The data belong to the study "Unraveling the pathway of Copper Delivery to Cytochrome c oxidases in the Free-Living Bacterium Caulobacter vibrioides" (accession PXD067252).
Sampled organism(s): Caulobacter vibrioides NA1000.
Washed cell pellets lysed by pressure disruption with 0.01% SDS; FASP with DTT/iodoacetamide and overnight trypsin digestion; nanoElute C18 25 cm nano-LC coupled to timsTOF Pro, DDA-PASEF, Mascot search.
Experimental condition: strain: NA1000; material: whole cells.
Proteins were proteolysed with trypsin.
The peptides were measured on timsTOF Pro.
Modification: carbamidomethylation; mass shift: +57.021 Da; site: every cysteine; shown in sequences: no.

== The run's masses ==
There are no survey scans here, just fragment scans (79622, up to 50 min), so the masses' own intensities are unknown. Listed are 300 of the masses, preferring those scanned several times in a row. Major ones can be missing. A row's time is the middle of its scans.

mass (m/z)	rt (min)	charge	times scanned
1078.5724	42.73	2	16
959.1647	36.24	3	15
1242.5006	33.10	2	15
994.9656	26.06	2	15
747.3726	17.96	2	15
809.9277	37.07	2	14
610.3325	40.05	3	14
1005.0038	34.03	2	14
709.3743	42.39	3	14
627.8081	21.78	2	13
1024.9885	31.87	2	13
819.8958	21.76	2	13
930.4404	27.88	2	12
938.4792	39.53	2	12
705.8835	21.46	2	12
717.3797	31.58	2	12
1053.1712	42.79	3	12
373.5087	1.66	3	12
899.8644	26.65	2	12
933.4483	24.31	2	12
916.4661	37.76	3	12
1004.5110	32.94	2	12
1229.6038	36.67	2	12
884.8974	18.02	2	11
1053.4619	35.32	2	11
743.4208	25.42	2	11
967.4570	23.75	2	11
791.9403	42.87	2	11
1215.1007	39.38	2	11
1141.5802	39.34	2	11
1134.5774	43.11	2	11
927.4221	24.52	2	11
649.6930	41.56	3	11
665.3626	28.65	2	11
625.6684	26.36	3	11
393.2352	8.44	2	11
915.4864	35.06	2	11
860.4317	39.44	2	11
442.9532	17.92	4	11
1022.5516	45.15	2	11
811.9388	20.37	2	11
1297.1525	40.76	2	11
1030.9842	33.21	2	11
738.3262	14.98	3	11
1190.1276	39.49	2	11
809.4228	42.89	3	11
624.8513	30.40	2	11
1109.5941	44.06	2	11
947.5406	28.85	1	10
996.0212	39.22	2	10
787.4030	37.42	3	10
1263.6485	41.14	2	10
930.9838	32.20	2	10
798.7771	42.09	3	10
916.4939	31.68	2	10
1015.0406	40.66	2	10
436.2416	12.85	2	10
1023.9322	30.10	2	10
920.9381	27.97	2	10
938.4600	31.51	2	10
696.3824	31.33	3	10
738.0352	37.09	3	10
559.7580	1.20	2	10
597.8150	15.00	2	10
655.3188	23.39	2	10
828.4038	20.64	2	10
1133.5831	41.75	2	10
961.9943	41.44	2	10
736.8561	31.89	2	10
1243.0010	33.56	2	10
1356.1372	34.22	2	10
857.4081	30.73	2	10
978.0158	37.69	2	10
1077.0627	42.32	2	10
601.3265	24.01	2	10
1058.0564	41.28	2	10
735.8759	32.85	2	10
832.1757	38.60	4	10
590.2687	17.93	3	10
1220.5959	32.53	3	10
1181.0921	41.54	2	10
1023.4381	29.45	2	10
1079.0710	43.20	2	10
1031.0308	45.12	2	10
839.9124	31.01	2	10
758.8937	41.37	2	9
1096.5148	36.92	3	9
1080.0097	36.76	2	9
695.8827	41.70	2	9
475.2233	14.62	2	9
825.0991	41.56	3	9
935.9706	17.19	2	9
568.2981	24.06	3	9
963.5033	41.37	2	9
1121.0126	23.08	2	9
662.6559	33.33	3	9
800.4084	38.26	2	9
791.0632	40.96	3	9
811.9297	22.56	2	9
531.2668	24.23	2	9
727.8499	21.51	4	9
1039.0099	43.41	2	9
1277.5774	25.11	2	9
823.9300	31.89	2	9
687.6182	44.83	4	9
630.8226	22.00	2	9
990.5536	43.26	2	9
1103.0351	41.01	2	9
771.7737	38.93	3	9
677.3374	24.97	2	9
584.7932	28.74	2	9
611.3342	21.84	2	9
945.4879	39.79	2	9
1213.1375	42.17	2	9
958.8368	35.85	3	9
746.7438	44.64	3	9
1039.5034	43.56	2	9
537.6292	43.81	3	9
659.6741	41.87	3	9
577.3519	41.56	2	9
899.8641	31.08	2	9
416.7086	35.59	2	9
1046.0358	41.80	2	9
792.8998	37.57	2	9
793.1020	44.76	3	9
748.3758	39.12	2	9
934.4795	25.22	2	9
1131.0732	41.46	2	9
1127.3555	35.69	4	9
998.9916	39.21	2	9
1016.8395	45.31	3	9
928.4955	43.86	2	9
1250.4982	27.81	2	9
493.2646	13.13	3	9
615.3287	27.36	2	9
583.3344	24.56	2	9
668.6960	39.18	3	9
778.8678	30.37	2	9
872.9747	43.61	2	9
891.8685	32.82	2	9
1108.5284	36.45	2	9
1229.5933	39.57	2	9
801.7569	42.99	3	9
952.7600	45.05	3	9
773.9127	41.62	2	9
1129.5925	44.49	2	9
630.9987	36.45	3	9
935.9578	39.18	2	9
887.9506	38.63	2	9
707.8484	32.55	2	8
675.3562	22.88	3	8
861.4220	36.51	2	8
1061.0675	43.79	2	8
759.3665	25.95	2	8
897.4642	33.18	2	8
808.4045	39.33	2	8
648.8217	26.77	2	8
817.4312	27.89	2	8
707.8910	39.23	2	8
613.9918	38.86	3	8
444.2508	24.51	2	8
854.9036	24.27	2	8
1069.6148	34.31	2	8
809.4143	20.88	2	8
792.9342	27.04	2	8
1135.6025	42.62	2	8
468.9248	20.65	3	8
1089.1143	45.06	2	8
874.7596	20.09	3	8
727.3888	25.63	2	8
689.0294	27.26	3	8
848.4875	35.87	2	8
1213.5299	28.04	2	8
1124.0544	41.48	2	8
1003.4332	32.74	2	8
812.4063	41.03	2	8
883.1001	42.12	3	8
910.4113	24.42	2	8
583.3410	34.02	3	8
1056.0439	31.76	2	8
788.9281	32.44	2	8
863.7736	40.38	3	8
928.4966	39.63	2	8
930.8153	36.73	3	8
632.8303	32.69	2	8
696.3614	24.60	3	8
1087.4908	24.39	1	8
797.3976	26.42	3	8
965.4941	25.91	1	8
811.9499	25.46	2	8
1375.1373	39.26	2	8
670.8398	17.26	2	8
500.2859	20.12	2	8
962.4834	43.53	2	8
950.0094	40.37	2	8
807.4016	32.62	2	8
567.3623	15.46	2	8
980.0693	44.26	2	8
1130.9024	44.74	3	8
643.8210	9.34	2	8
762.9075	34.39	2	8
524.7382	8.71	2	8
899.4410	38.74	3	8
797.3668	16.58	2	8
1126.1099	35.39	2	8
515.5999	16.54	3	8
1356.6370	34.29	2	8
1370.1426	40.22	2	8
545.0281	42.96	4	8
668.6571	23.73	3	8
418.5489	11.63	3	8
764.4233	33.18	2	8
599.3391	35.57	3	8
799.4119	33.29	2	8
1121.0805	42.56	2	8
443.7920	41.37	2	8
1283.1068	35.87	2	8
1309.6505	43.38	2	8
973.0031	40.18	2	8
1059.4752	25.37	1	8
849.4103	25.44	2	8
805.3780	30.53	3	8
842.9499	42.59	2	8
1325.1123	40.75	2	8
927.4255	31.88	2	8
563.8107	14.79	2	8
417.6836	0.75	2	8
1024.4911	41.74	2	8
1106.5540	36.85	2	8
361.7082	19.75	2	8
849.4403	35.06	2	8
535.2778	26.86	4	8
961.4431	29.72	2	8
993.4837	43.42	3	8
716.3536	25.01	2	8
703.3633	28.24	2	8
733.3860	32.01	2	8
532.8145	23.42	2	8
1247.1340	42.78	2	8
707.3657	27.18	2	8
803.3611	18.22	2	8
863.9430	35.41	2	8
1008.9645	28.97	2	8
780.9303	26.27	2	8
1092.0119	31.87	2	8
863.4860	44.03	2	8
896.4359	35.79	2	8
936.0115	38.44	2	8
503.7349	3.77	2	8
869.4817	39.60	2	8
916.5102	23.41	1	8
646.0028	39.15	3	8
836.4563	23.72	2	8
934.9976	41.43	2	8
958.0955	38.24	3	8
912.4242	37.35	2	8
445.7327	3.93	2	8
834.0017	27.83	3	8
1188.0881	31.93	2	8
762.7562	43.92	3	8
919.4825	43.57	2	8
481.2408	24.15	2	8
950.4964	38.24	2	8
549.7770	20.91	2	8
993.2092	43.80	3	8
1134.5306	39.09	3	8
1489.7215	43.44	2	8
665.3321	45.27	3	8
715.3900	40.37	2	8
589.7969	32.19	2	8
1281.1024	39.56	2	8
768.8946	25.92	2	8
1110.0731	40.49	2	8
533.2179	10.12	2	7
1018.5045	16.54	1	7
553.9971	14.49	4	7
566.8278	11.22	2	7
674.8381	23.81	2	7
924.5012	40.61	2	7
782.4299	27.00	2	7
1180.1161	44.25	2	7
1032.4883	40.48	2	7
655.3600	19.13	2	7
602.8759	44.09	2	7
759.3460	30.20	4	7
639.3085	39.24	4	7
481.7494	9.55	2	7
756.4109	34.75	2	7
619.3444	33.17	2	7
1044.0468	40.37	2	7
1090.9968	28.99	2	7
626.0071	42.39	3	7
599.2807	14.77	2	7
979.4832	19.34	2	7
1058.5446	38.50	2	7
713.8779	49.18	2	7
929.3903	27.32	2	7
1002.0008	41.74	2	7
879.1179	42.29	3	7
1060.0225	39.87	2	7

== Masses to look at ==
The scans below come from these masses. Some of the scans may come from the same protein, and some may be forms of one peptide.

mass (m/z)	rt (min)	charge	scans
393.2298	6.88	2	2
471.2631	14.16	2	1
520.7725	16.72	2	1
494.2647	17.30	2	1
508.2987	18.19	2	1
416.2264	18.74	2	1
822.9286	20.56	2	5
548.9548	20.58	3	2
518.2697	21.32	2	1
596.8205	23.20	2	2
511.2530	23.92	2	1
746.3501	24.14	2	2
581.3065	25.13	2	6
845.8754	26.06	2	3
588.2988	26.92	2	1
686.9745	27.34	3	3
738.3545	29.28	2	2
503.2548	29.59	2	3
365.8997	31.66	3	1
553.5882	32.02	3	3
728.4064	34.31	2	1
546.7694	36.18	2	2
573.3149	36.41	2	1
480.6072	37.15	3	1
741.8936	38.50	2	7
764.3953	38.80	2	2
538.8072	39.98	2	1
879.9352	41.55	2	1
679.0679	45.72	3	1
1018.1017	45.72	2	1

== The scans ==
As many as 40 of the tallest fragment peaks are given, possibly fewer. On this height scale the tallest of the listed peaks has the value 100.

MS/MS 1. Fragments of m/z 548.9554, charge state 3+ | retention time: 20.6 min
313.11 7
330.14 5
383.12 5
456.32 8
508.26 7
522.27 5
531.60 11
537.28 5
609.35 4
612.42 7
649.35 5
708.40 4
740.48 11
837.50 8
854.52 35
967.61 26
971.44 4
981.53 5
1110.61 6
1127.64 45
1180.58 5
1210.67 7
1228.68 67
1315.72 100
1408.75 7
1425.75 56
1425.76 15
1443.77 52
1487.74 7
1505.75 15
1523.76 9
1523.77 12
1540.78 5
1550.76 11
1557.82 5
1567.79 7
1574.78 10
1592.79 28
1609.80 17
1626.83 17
Candidate: SNQSTCINQRPLVK
Reliability: confident, 99%
Close rivals: -
Identified fragments: 313.11 (b3-NH3), 330.14 (b3), 456.32 (y4), 612.42 (y5), 649.35 (y11-H2O++), 740.48 (y6), 837.50 (y7-NH3), 854.52 (y7), 967.61 (y8), 1110.61 (y9-NH3), 1127.64 (y9), 1210.67 (y10-H2O), 1228.68 (y10), 1315.72 (y11), 1425.76 (y12-H2O), 1443.77 (y12), 1540.78 (y13-NH3), 1557.82 (y13)

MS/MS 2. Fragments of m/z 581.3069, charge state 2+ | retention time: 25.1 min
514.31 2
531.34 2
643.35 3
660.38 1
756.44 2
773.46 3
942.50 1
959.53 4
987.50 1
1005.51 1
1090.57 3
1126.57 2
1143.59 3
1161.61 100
Candidate: AMGELESLRR
Reliability: confident, 99%
Close rivals: -
Identified fragments: 514.31 (y4-NH3), 531.34 (y4), 643.35 (y5-NH3), 660.38 (y5), 756.44 (y6-NH3), 773.46 (y6), 942.50 (y8-NH3), 959.53 (y8), 987.50 (b9), 1090.57 (y9), 1161.61 (parent)

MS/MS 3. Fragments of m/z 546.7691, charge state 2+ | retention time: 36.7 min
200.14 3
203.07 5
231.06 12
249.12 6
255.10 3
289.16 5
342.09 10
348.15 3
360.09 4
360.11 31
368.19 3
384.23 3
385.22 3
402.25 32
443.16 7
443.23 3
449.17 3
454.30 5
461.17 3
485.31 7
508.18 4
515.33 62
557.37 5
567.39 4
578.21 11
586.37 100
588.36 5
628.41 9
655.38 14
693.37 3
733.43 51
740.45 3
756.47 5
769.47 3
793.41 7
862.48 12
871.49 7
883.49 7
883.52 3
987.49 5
Candidate: DDEFAILNR
Reliability: confident, 99%
Close rivals: -
Identified fragments: 203.07 (a2), 231.06 (b2), 289.16 (y2), 342.09 (b3-H2O), 360.11 (b3), 384.23 (y3-H2O), 385.22 (y3-NH3), 402.25 (y3), 515.33 (y4), 578.21 (b5), 586.37 (y5), 733.43 (y6), 862.48 (y7)

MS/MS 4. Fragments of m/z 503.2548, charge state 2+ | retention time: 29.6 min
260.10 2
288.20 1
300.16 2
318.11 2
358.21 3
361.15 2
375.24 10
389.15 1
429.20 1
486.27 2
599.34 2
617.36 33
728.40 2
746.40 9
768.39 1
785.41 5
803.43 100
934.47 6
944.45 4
Compared with scan 2, the neutral mass is about 156.10 Da lighter. Moved by the same mass: that scan's y4 to 375.24 (y3 here), y6 to 617.36 (y5 here), y8 to 803.43 (y7 here), y9 to 934.47 (y8 here).
Candidate: AMGELESLR
Reliability: confident, 99%
Close rivals: -
Identified fragments: 260.10 (b3), 288.20 (y2), 300.16 (internal GEL), 358.21 (y3-NH3), 361.15 (a4), 375.24 (y3), 389.15 (b4), 429.20 (internal GELE), 486.27 (y4-H2O), 617.36 (y5), 728.40 (y6-H2O), 746.40 (y6), 785.41 (y7-H2O), 803.43 (y7), 934.47 (y8)

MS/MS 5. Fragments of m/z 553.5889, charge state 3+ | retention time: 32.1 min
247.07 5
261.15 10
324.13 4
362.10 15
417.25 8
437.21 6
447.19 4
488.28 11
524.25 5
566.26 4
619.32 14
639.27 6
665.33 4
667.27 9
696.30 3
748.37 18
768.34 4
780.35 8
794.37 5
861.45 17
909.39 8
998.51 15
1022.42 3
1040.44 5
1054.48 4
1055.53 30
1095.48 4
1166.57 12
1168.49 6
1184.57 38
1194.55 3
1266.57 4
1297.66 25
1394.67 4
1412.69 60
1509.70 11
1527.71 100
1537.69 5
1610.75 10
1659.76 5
Candidate: MDDIEGHLEMAGVNK
Reliability: confident, 99%
Close rivals: -
Identified fragments: 247.07 (b2), 261.15 (y2), 324.13 (internal EGH), 362.10 (b3), 417.25 (y4), 437.21 (internal IEGH), 447.19 (b8-H2O++), 488.28 (y5), 619.32 (y6), 748.37 (y7), 861.45 (y8), 998.51 (y9), 1022.42 (b9-H2O), 1040.44 (b9), 1055.53 (y10), 1166.57 (y11-H2O), 1184.57 (y11), 1297.66 (y12), 1394.67 (y13-H2O), 1412.69 (y13), 1509.70 (y14-H2O), 1527.71 (y14)

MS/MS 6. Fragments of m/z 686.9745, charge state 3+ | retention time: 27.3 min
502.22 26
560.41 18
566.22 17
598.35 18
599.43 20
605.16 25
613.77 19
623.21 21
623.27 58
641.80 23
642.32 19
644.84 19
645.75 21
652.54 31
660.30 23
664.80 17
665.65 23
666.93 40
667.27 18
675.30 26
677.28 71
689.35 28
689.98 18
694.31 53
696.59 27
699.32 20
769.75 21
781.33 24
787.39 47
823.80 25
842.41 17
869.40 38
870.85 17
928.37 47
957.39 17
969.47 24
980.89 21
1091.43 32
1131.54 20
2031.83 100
Candidate: DGKPQDEVVYM[Oxidation]SAMEESK
Reliability: fairly confident, 90%
Close rivals: -
Identified fragments: 623.27 (y5), 677.28 (y6-NH3), 694.31 (y6), 781.33 (y7), 869.40 (b8), 928.37 (y8), 1091.43 (y9), 1131.54 (b10)

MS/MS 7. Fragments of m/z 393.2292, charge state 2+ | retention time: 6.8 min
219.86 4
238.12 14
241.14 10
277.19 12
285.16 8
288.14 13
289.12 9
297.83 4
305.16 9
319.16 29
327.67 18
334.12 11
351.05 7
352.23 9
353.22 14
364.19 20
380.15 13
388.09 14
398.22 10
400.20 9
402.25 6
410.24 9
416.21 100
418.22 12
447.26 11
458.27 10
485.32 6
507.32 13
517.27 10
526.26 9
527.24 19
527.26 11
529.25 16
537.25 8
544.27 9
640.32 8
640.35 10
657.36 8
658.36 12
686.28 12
Candidate: KLQPGDK
Reliability: confident, 98%
Close rivals: -
Identified fragments: 319.16 (y3), 352.23 (b3-H2O), 353.22 (b3-NH3), 416.21 (y4), 526.26 (y5-H2O), 527.24 (y5-NH3), 544.27 (y5), 657.36 (y6)

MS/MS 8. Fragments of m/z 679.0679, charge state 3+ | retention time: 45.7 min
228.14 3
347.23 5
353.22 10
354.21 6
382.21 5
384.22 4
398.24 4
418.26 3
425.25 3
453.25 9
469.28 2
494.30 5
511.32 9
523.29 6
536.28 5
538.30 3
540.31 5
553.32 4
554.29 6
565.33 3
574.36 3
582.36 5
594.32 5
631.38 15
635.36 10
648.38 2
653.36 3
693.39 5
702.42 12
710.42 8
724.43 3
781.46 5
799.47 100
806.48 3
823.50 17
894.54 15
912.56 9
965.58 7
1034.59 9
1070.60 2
Candidate: AVLNIAQIAASALPAGGVATVK
Reliability: confident, 99%
Close rivals: -
Identified fragments: 228.14 (internal LN), 347.23 (y3), 353.22 (internal ALPA), 382.21 (internal PAGGV), 384.22 (internal AQIA), 398.24 (b4), 418.26 (y4), 453.25 (internal PAGGVA), 494.30 (b5-NH3), 511.32 (b5), 565.33 (b6-NH3), 574.36 (y6), 582.36 (b6), 631.38 (y7), 693.39 (b7-NH3), 702.42 (y8), 710.42 (b7), 781.46 (y9-H2O), 799.47 (y9), 806.48 (b8-NH3), 823.50 (b8), 894.54 (b9), 912.56 (y10), 965.58 (b10), 1034.59 (b11-H2O)

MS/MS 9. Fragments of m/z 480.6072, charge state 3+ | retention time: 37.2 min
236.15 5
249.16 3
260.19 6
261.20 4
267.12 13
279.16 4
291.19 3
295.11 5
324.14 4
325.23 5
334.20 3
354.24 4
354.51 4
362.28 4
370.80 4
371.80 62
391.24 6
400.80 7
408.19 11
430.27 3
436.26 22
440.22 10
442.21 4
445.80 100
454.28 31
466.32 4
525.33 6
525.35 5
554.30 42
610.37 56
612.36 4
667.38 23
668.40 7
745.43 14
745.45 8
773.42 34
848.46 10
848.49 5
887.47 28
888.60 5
Candidate: RPVTVGYIYMLK
Reliability: confident, 99%
Close rivals: -
Identified fragments: 236.15 (b2-H2O), 260.19 (y2), 267.12 (internal YM-CO), 295.11 (internal YM), 325.23 (a3), 391.24 (y3), 436.26 (b4-H2O), 440.22 (internal YIY), 454.28 (b4), 554.30 (y4), 610.37 (b6), 667.38 (y5), 773.42 (b7), 887.47 (y7)

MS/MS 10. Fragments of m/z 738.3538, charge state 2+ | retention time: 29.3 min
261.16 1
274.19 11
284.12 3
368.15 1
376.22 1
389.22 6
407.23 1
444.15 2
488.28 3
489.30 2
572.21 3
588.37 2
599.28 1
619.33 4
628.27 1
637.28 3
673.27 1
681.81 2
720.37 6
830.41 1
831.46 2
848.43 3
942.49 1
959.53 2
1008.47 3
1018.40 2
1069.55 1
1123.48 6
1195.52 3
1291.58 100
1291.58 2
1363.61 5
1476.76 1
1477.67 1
Candidate: LAPADCQTMVDVR
Reliability: confident, 99%
Close rivals: -
Identified fragments: 274.19 (y2), 284.12 (internal PAD), 389.22 (y3), 488.28 (y4), 572.21 (internal PADCQ), 619.33 (y5), 628.27 (b6), 637.28 (y11-H2O++), 681.81 (y12++), 720.37 (y6), 830.41 (y7-H2O), 848.43 (y7), 1008.47 (y8), 1123.48 (y9), 1291.58 (y11)

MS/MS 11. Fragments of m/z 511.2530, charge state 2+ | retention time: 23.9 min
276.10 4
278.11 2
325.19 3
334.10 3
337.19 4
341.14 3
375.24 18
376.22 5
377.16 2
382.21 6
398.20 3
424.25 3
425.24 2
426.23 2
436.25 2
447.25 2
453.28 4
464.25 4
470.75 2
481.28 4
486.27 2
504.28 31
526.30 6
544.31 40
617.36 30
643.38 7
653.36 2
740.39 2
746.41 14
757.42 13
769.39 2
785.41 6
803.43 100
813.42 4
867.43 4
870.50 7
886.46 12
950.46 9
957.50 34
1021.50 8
Relative to scan 4, this peptide measures about 16.00 Da heavier. The peaks in common include scan 4's y3, y5, y6 and y7. Moved by the same mass: that scan's b3 to 276.10, y8 to 950.46.
Candidate: AM[Oxidation]GELESLR
Reliability: confident, 99%
Close rivals: -
Identified fragments: 276.10 (b3), 334.10 (internal M[Oxidation]GE), 341.14 (b4-CH4SO), 375.24 (y3), 486.27 (y4-H2O), 504.28 (y4), 617.36 (y5), 746.41 (y6), 785.41 (y7-H2O), 803.43 (y7), 886.46 (y8-CH4SO), 950.46 (y8), 1021.50 (parent)

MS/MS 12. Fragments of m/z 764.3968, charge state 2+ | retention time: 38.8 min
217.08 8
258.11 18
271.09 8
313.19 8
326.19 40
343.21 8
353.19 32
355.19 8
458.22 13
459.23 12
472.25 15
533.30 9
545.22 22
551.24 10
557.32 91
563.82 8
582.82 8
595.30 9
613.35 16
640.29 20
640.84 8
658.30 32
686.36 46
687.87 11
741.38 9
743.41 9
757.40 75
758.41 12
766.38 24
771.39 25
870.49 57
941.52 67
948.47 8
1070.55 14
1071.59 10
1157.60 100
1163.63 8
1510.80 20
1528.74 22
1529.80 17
Candidate: EAGLSEAIAEPVWR
Reliability: confident, 99%
Close rivals: -
Identified fragments: 217.08 (internal SE), 258.11 (b3), 557.32 (y4), 640.29 (b7-H2O), 658.30 (b7), 686.36 (y5), 757.40 (y6), 771.39 (b8), 870.49 (y7), 941.52 (y8), 1070.55 (y9), 1157.60 (y10)

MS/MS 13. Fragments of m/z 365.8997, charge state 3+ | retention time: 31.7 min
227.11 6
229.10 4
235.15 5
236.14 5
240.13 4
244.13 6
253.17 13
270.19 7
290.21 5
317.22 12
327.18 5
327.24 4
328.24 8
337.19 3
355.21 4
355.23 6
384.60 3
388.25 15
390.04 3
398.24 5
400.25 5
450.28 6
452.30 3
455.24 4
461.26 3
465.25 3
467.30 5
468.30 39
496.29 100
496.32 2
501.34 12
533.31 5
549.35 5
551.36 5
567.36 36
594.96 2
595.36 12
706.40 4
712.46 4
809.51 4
Candidate: LRPEVLAGLK
Reliability: confident, 99%
Close rivals: -
Identified fragments: 240.13 (b4-NH3++), 253.17 (b2-NH3), 270.19 (b2), 317.22 (y3), 355.23 (internal LAGL), 388.25 (y4), 496.29 (b4), 501.34 (y5), 567.36 (a5), 595.36 (b5)

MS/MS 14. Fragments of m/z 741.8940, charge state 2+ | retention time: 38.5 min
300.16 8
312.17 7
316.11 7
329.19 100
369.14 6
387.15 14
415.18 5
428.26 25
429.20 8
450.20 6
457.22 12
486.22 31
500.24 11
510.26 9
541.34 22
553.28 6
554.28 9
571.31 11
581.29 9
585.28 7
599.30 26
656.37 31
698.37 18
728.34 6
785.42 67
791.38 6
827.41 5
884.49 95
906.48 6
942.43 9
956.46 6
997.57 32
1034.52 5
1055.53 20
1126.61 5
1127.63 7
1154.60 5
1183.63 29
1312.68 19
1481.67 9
Candidate: VAEGEIVEDLVPGR
Reliability: confident, 99%
Close rivals: -
Identified fragments: 300.16 (b3), 312.17 (y3-NH3), 316.11 (internal EGE), 329.19 (y3), 387.15 (internal AEGE), 428.26 (y4), 429.20 (internal EGEI), 486.22 (b5), 541.34 (y5), 571.31 (a6), 581.29 (b6-H2O), 599.30 (b6), 656.37 (y6), 698.37 (b7), 785.42 (y7), 827.41 (b8), 884.49 (y8), 942.43 (b9), 997.57 (y9), 1055.53 (b10), 1126.61 (y10), 1154.60 (b11), 1183.63 (y11), 1312.68 (y12)

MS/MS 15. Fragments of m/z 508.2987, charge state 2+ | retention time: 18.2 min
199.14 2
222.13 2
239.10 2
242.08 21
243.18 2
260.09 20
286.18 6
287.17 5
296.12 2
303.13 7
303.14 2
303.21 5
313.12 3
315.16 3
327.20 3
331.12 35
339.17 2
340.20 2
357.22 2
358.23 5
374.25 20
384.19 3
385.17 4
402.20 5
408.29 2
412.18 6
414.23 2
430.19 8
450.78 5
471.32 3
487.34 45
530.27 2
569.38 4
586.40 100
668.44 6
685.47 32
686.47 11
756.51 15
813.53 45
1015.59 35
Candidate: DSGAVVIAKR
Reliability: confident, 99%
Close rivals: -
Identified fragments: 199.14 (internal VV), 242.08 (b3-H2O), 260.09 (b3), 286.18 (y2-NH3), 303.13 (a4), 303.21 (y2), 313.12 (b4-H2O), 327.20 (internal GAVV), 331.12 (b4), 357.22 (y3-NH3), 374.25 (y3), 402.20 (a5), 412.18 (b5-H2O), 430.19 (b5), 450.78 (y9++), 487.34 (y4), 569.38 (y5-NH3), 586.40 (y5), 668.44 (y6-NH3), 685.47 (y6), 756.51 (y7), 813.53 (y8), 1015.59 (parent)

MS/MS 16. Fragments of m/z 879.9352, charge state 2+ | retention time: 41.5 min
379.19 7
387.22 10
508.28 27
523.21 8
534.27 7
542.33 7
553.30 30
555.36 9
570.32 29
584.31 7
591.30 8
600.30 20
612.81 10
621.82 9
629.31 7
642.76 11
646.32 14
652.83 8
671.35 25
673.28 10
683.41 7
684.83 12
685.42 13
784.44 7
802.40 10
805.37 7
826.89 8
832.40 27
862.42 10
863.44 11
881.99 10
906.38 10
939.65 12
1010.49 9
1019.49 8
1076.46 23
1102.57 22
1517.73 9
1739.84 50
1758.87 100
Candidate: QITNLLEDWQ[Deamidated]QGGQK
Reliability: doubtful, 35%
Close rivals: QITNLLEDWQQGGQ[Deamidated]K - doubtful, 25%; QITNLLEDWQQ[Deamidated]GGQK - doubtful, 20%
The doubt is over which residue is modified.
Identified fragments (best match): 542.33 (a5), 553.30 (b5-NH3), 570.32 (b5), 646.32 (y6), 683.41 (b6), 832.40 (y7), 1076.46 (y9), 1517.73 (y13), 1758.87 (parent)

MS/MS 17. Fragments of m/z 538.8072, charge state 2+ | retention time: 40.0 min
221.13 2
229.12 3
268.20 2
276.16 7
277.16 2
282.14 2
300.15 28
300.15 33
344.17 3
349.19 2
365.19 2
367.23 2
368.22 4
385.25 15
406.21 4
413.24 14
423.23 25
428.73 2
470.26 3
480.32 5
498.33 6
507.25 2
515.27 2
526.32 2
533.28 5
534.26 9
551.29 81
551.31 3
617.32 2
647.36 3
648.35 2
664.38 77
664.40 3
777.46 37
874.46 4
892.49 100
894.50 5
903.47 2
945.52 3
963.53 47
Candidate: LADLLQFTR
Reliability: confident, 99%
Close rivals: -
Identified fragments: 229.12 (internal DL), 276.16 (y2), 282.14 (b3-H2O), 300.15 (b3), 406.21 (y3-NH3), 413.24 (b4), 423.23 (y3), 470.26 (internal DLLQ), 498.33 (a5), 526.32 (b5), 533.28 (y4-H2O), 534.26 (y4-NH3), 551.29 (y4), 647.36 (y5-NH3), 664.38 (y5), 777.46 (y6), 874.46 (y7-H2O), 892.49 (y7), 945.52 (y8-H2O), 963.53 (y8)

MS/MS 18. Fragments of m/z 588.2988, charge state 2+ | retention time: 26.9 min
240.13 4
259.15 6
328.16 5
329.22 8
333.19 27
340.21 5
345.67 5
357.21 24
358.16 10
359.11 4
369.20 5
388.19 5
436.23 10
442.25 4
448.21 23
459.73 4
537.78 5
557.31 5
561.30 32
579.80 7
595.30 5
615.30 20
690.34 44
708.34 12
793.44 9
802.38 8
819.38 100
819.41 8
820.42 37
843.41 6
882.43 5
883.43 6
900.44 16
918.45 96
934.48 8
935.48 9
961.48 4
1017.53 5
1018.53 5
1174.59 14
Candidate: TGVVEQ[Deamidated]IDGTR
Reliability: confident, 99%
Close rivals: -
Identified fragments: 240.13 (b3-H2O), 329.22 (a4), 333.19 (y3), 357.21 (b4), 448.21 (y4), 459.73 (y8++), 537.78 (y10++), 561.30 (y5), 579.80 (parent-NH3++), 615.30 (b6), 690.34 (y6), 819.38 (y7), 843.41 (b8), 882.43 (b9-H2O), 883.43 (b9-H2O isotope), 900.44 (b9), 918.45 (y8), 1017.53 (y9), 1018.53 (y9 isotope)

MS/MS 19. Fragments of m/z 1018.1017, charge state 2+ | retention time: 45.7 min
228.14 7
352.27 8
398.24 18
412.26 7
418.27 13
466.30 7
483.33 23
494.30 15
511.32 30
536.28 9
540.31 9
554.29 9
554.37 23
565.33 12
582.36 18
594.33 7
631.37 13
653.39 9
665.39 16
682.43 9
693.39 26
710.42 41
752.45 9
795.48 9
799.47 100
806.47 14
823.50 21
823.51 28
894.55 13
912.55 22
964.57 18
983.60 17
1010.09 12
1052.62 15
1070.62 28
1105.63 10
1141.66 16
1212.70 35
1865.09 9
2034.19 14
The same neutral mass as scan 8, in a different charge state and at about the same time. The peaks in common include that scan's b6, b7, b8, b9, y4, y7, y9 and y10.
Candidate: AVLNIAQIAASALPAGGVATVK
Reliability: confident, 99%
Close rivals: -
Identified fragments: 228.14 (internal LN), 398.24 (b4), 412.26 (internal LNIA), 418.27 (y4), 483.33 (a5), 494.30 (b5-NH3), 511.32 (b5), 554.37 (a6), 565.33 (b6-NH3), 582.36 (b6), 631.37 (y7), 682.43 (a7), 693.39 (b7-NH3), 710.42 (b7), 799.47 (y9), 806.47 (b8-NH3), 823.50 (b8), 894.55 (b9), 912.55 (y10), 983.60 (y11), 1052.62 (b11), 1070.62 (y12), 1105.63 (b12-H2O), 1141.66 (y13), 1212.70 (y14), 1865.09 (y20)

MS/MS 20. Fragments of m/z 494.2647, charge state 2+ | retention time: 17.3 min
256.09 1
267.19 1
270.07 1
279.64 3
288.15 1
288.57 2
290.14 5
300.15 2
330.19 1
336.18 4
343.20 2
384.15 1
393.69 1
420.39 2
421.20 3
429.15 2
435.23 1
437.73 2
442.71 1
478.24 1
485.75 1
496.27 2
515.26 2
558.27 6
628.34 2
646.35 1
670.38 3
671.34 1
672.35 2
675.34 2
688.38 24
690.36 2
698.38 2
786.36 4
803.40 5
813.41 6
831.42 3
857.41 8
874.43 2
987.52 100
Candidate: LADLREDR
Reliability: confident, 99%
Close rivals: -
Identified fragments: 279.64 (y4-NH3++), 288.15 (y4++), 290.14 (y2), 300.15 (b3), 336.18 (y5-NH3++), 393.69 (y6-NH3++), 437.73 (y7++), 485.75 (parent-NH3++), 558.27 (y4-NH3), 670.38 (a6), 671.34 (y5-NH3), 688.38 (y5), 698.38 (b6), 786.36 (y6-NH3), 803.40 (y6), 813.41 (b7), 857.41 (y7-NH3), 874.43 (y7), 987.52 (parent)

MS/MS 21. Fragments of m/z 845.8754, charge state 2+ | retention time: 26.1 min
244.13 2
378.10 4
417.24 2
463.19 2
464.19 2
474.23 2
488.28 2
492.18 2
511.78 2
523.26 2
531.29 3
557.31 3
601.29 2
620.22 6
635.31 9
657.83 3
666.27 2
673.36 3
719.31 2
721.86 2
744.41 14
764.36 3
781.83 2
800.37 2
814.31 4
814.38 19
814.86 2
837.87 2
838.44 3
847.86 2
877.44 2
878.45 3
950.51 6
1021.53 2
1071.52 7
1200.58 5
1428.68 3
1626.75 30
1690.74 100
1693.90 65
Candidate: M[Oxidation]DDIEGHLEM[Oxidation]AGVNK
Reliability: confident, 99%
Close rivals: -
Identified fragments: 244.13 (y2-NH3), 378.10 (b3), 417.24 (y4), 488.28 (y5), 620.22 (b5), 635.31 (y6), 666.27 (b12++), 764.36 (y7), 814.31 (b7), 877.44 (y8), 950.51 (y9-CH4SO), 1071.52 (y10), 1200.58 (y11), 1428.68 (y13), 1690.74 (parent)

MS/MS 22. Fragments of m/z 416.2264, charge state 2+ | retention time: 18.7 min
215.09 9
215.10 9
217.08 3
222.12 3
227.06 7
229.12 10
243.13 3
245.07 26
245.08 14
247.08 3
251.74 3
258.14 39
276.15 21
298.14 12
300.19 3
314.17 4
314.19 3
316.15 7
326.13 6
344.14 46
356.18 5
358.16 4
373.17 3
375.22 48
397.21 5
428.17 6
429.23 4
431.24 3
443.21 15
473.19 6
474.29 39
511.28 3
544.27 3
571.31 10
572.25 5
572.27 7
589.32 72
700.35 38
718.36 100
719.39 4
Candidate: IEDVVEK
Reliability: confident, 99%
Close rivals: -
Identified fragments: 215.10 (internal DV), 217.08 (internal ED-CO), 227.06 (internal ED-H2O), 229.12 (internal VE), 243.13 (b2), 245.07 (internal ED), 258.14 (y2-H2O), 276.15 (y2), 314.17 (internal DVV), 326.13 (internal EDV-H2O), 344.14 (internal EDV), 358.16 (b3), 375.22 (y3), 443.21 (internal EDVV), 474.29 (y4), 571.31 (y5-H2O), 589.32 (y5), 700.35 (y6-H2O), 718.36 (y6)

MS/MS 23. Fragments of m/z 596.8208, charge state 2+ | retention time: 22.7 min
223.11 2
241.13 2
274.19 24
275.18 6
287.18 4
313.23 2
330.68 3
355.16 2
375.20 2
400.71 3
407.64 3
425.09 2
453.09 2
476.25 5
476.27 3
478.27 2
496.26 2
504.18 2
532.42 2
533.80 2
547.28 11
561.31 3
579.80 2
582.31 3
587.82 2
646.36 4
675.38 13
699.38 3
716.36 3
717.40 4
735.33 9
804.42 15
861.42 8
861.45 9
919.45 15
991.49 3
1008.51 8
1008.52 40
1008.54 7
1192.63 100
Candidate: AIFGEKASDVR
Reliability: confident, 99%
Close rivals: -
Identified fragments: 274.19 (y2), 476.25 (y4), 547.28 (y5), 561.31 (y10++), 587.82 (parent-H2O++), 646.36 (b6), 675.38 (y6), 699.38 (b7-H2O), 717.40 (b7), 804.42 (b8), 861.45 (y8), 919.45 (b9), 991.49 (y9-NH3), 1008.51 (y9), 1192.63 (parent)

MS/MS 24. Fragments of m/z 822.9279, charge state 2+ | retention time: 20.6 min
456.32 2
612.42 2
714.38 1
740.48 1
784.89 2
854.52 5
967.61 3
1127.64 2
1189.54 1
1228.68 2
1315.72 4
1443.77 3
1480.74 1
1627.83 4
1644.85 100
Same neutral mass as scan 1, at another charge and at about the same time. Recurring here: that scan's y5, y6, y7, y8, y9, y10, y11 and y12.
Candidate: SNQSTCINQRPLVK
Reliability: confident, 99%
Close rivals: -
Identified fragments: 456.32 (y4), 612.42 (y5), 740.48 (y6), 854.52 (y7), 967.61 (y8), 1127.64 (y9), 1189.54 (b10), 1228.68 (y10), 1315.72 (y11), 1443.77 (y12), 1480.74 (b13-H2O), 1644.85 (parent)

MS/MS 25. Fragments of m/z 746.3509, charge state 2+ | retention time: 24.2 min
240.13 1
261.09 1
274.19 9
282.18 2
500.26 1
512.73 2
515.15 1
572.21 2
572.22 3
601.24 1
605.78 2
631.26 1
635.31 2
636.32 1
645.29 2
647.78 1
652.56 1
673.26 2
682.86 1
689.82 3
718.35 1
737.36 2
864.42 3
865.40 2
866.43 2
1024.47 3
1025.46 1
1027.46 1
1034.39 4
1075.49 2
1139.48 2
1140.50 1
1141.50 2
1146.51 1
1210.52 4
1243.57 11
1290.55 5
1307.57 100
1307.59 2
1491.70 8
Compared with scan 10, the neutral mass is about 15.99 Da heavier. Shared peaks include scan 10's y2. Shifted by that mass: scan 10's y5 to 635.31, y7 to 864.42, y8 to 1024.47, y9 to 1139.48, y11 to 1307.57.
Candidate: LAPADCQTM[Oxidation]VDVR
Reliability: confident, 99%
Close rivals: -
Identified fragments: 240.13 (internal APA), 274.19 (y2), 282.18 (b3), 512.73 (y8++), 572.21 (internal PADCQ), 635.31 (y5), 645.29 (y11-H2O++), 673.26 (internal PADCQT), 689.82 (y12++), 718.35 (y6-H2O), 864.42 (y7), 1024.47 (y8), 1075.49 (y9-CH4SO), 1139.48 (y9), 1210.52 (y10), 1243.57 (y11-CH4SO), 1290.55 (y11-NH3), 1307.57 (y11), 1491.70 (parent)

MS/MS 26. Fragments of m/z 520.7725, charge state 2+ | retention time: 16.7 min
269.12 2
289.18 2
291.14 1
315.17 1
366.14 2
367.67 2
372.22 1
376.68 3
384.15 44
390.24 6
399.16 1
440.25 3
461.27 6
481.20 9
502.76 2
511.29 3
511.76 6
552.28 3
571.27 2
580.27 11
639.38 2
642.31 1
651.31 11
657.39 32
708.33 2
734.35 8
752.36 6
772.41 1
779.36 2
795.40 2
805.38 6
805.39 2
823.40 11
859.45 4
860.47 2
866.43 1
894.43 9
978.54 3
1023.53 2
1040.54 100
Candidate: not identified

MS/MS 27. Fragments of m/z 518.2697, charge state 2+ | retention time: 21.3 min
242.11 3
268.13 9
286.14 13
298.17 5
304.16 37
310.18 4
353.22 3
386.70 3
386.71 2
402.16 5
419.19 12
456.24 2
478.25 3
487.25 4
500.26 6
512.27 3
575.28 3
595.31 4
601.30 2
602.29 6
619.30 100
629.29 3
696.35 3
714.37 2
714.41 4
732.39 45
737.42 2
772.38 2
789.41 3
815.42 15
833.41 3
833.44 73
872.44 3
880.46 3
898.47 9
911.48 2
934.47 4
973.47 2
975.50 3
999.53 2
Candidate: TTTLTVDER
Reliability: confident, 99%
Close rivals: -
Identified fragments: 286.14 (b3-H2O), 304.16 (y2), 402.16 (y3-NH3), 419.19 (y3), 601.30 (y5-H2O), 619.30 (y5), 714.37 (b7-H2O), 732.39 (b7), 815.42 (y7-H2O), 833.44 (y7), 934.47 (y8)

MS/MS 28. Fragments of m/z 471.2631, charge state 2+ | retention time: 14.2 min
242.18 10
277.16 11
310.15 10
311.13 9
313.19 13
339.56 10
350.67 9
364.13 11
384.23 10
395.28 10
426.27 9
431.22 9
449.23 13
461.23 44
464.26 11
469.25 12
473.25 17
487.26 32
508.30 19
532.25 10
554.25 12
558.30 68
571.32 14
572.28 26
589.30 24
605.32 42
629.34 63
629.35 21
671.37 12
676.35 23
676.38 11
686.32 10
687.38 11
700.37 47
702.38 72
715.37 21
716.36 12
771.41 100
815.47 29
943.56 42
Candidate: AVAAAAPQSR
Reliability: confident, 99%
Close rivals: -
Identified fragments: 313.19 (b4), 384.23 (b5), 469.25 (y4-H2O), 487.26 (y4), 558.30 (y5), 629.34 (y6), 700.37 (y7), 771.41 (y8)

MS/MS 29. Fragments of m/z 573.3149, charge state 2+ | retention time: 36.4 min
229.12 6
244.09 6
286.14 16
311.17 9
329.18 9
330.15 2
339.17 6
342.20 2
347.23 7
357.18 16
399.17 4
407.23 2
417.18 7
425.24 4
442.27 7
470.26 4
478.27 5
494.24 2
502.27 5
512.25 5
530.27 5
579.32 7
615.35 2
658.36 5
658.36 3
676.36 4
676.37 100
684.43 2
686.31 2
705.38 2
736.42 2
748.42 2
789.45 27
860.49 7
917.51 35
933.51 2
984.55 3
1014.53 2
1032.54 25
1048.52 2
Candidate: LNELEARIST
Reliability: fairly confident, 90%
Close rivals: -
Identified fragments: 329.18 (a3), 339.17 (b3-H2O), 357.18 (b3), 442.27 (a4), 470.26 (b4), 658.36 (y6-H2O), 676.36 (y6), 789.45 (y7), 1014.53 (y9-H2O), 1032.54 (y9)

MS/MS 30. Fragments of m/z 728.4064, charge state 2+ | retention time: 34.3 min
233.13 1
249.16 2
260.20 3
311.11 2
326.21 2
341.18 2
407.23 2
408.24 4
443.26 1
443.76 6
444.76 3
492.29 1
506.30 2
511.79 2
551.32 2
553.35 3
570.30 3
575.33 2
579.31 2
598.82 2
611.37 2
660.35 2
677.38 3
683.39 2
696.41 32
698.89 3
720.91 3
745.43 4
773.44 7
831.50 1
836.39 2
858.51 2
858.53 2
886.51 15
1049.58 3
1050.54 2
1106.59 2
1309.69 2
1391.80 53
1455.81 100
Against scan 9, the neutral mass is about 16.00 Da heavier. Shared peaks include that scan's b7 and y2. Moved by the same mass: that scan's y3 to 407.23, y4 to 570.30.
Candidate: RPVTVGYIYM[Oxidation]LK
Reliability: confident, 99%
Close rivals: -
Identified fragments: 260.20 (y2), 407.23 (y3), 443.76 (b8++), 506.30 (y4-CH4SO), 553.35 (b5), 570.30 (y4), 598.82 (b10++), 696.41 (parent-CH4SO++), 773.44 (b7), 886.51 (b8), 1049.58 (b9), 1309.69 (b11), 1455.81 (parent)

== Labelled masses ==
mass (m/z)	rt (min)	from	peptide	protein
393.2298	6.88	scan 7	KLQPGDK	rpoB
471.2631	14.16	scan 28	AVAAAAPQSR	Dipeptide epimerase (A0A0H3CB18)
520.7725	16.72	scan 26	unlabelled	-
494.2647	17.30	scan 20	LADLREDR	Tetratricopeptide repeat protein (A0A0H3C4J4)
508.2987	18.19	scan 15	DSGAVVIAKR	rpoB
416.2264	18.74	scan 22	IEDVVEK	chorismate mutase (A0A0H3C6N4)
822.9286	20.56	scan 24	SNQSTCINQRPLVK	rpoB
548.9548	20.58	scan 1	SNQSTCINQRPLVK	rpoB
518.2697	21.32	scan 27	TTTLTVDER	chorismate mutase (A0A0H3C6N4)
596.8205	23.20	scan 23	AIFGEKASDVR	rpoB
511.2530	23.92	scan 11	AM[Oxidation]GELESLR	rpoB
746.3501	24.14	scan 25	LAPADCQTM[Oxidation]VDVR	chorismate mutase (A0A0H3C6N4)
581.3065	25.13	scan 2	AMGELESLRR	rpoB
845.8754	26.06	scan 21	M[Oxidation]DDIEGHLEM[Oxidation]AGVNK	rpoB
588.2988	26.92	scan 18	TGVVEQ[Deamidated]IDGTR	rpoB
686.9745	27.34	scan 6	DGKPQDEVVYM[Oxidation]SAMEESK	rpoB
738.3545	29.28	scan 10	LAPADCQTMVDVR	chorismate mutase (A0A0H3C6N4)
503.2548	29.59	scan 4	AMGELESLR	rpoB
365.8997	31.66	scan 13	LRPEVLAGLK	chpT
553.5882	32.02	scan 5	MDDIEGHLEMAGVNK	rpoB
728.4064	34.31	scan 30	RPVTVGYIYM[Oxidation]LK	rpoB
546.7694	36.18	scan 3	DDEFAILNR	rpoB
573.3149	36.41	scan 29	LNELEARIST	a variant or close relative of Tetratricopeptide repeat protein (A0A0H3C4J4)
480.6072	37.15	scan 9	RPVTVGYIYMLK	rpoB
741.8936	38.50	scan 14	VAEGEIVEDLVPGR	rpoB
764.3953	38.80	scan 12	EAGLSEAIAEPVWR	chorismate mutase (A0A0H3C6N4)
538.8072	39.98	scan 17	LADLLQFTR	chpT
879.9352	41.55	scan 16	QITNLLEDWQ[Deamidated]QGGQK (only a guess)	rpoB, if the peptide is right
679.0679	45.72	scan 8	AVLNIAQIAASALPAGGVATVK	chpT
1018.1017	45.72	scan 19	AVLNIAQIAASALPAGGVATVK	chpT

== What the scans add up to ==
- Scans 1, 2, 3, 4, 5, 6, 7, 9, 11, 14, 15, 18, 21, 23, 24 and 30: 12 peptides of DNA-directed RNA polymerase subunit beta (rpoB, B8GZW7). These scans cover residues 604-621, 631-644, 718-738, 765-778, 910-920, 967-975, 1025-1034, 1077-1083, 1206-1220 and 1237-1248 of its 1356 residues. Scan 16 may belong here too.
- Scans 8, 13, 17 and 19: 3 peptides of Histidine phosphotransferase ChpT (chpT, A0A0H3CDR5). These scans cover residues 72-80, 128-149 and 170-179 of its 225 residues.
- Scans 10, 12, 22, 25 and 27: 4 peptides of chorismate mutase (CCNA_01173, A0A0H3C6N4). These scans cover residues 3-24, 64-70 and 77-90 of its 109 residues.
- Scans 20 and 29: 2 peptides of Tetratricopeptide repeat protein (CCNA_00415, A0A0H3C4J4) or of its close relatives.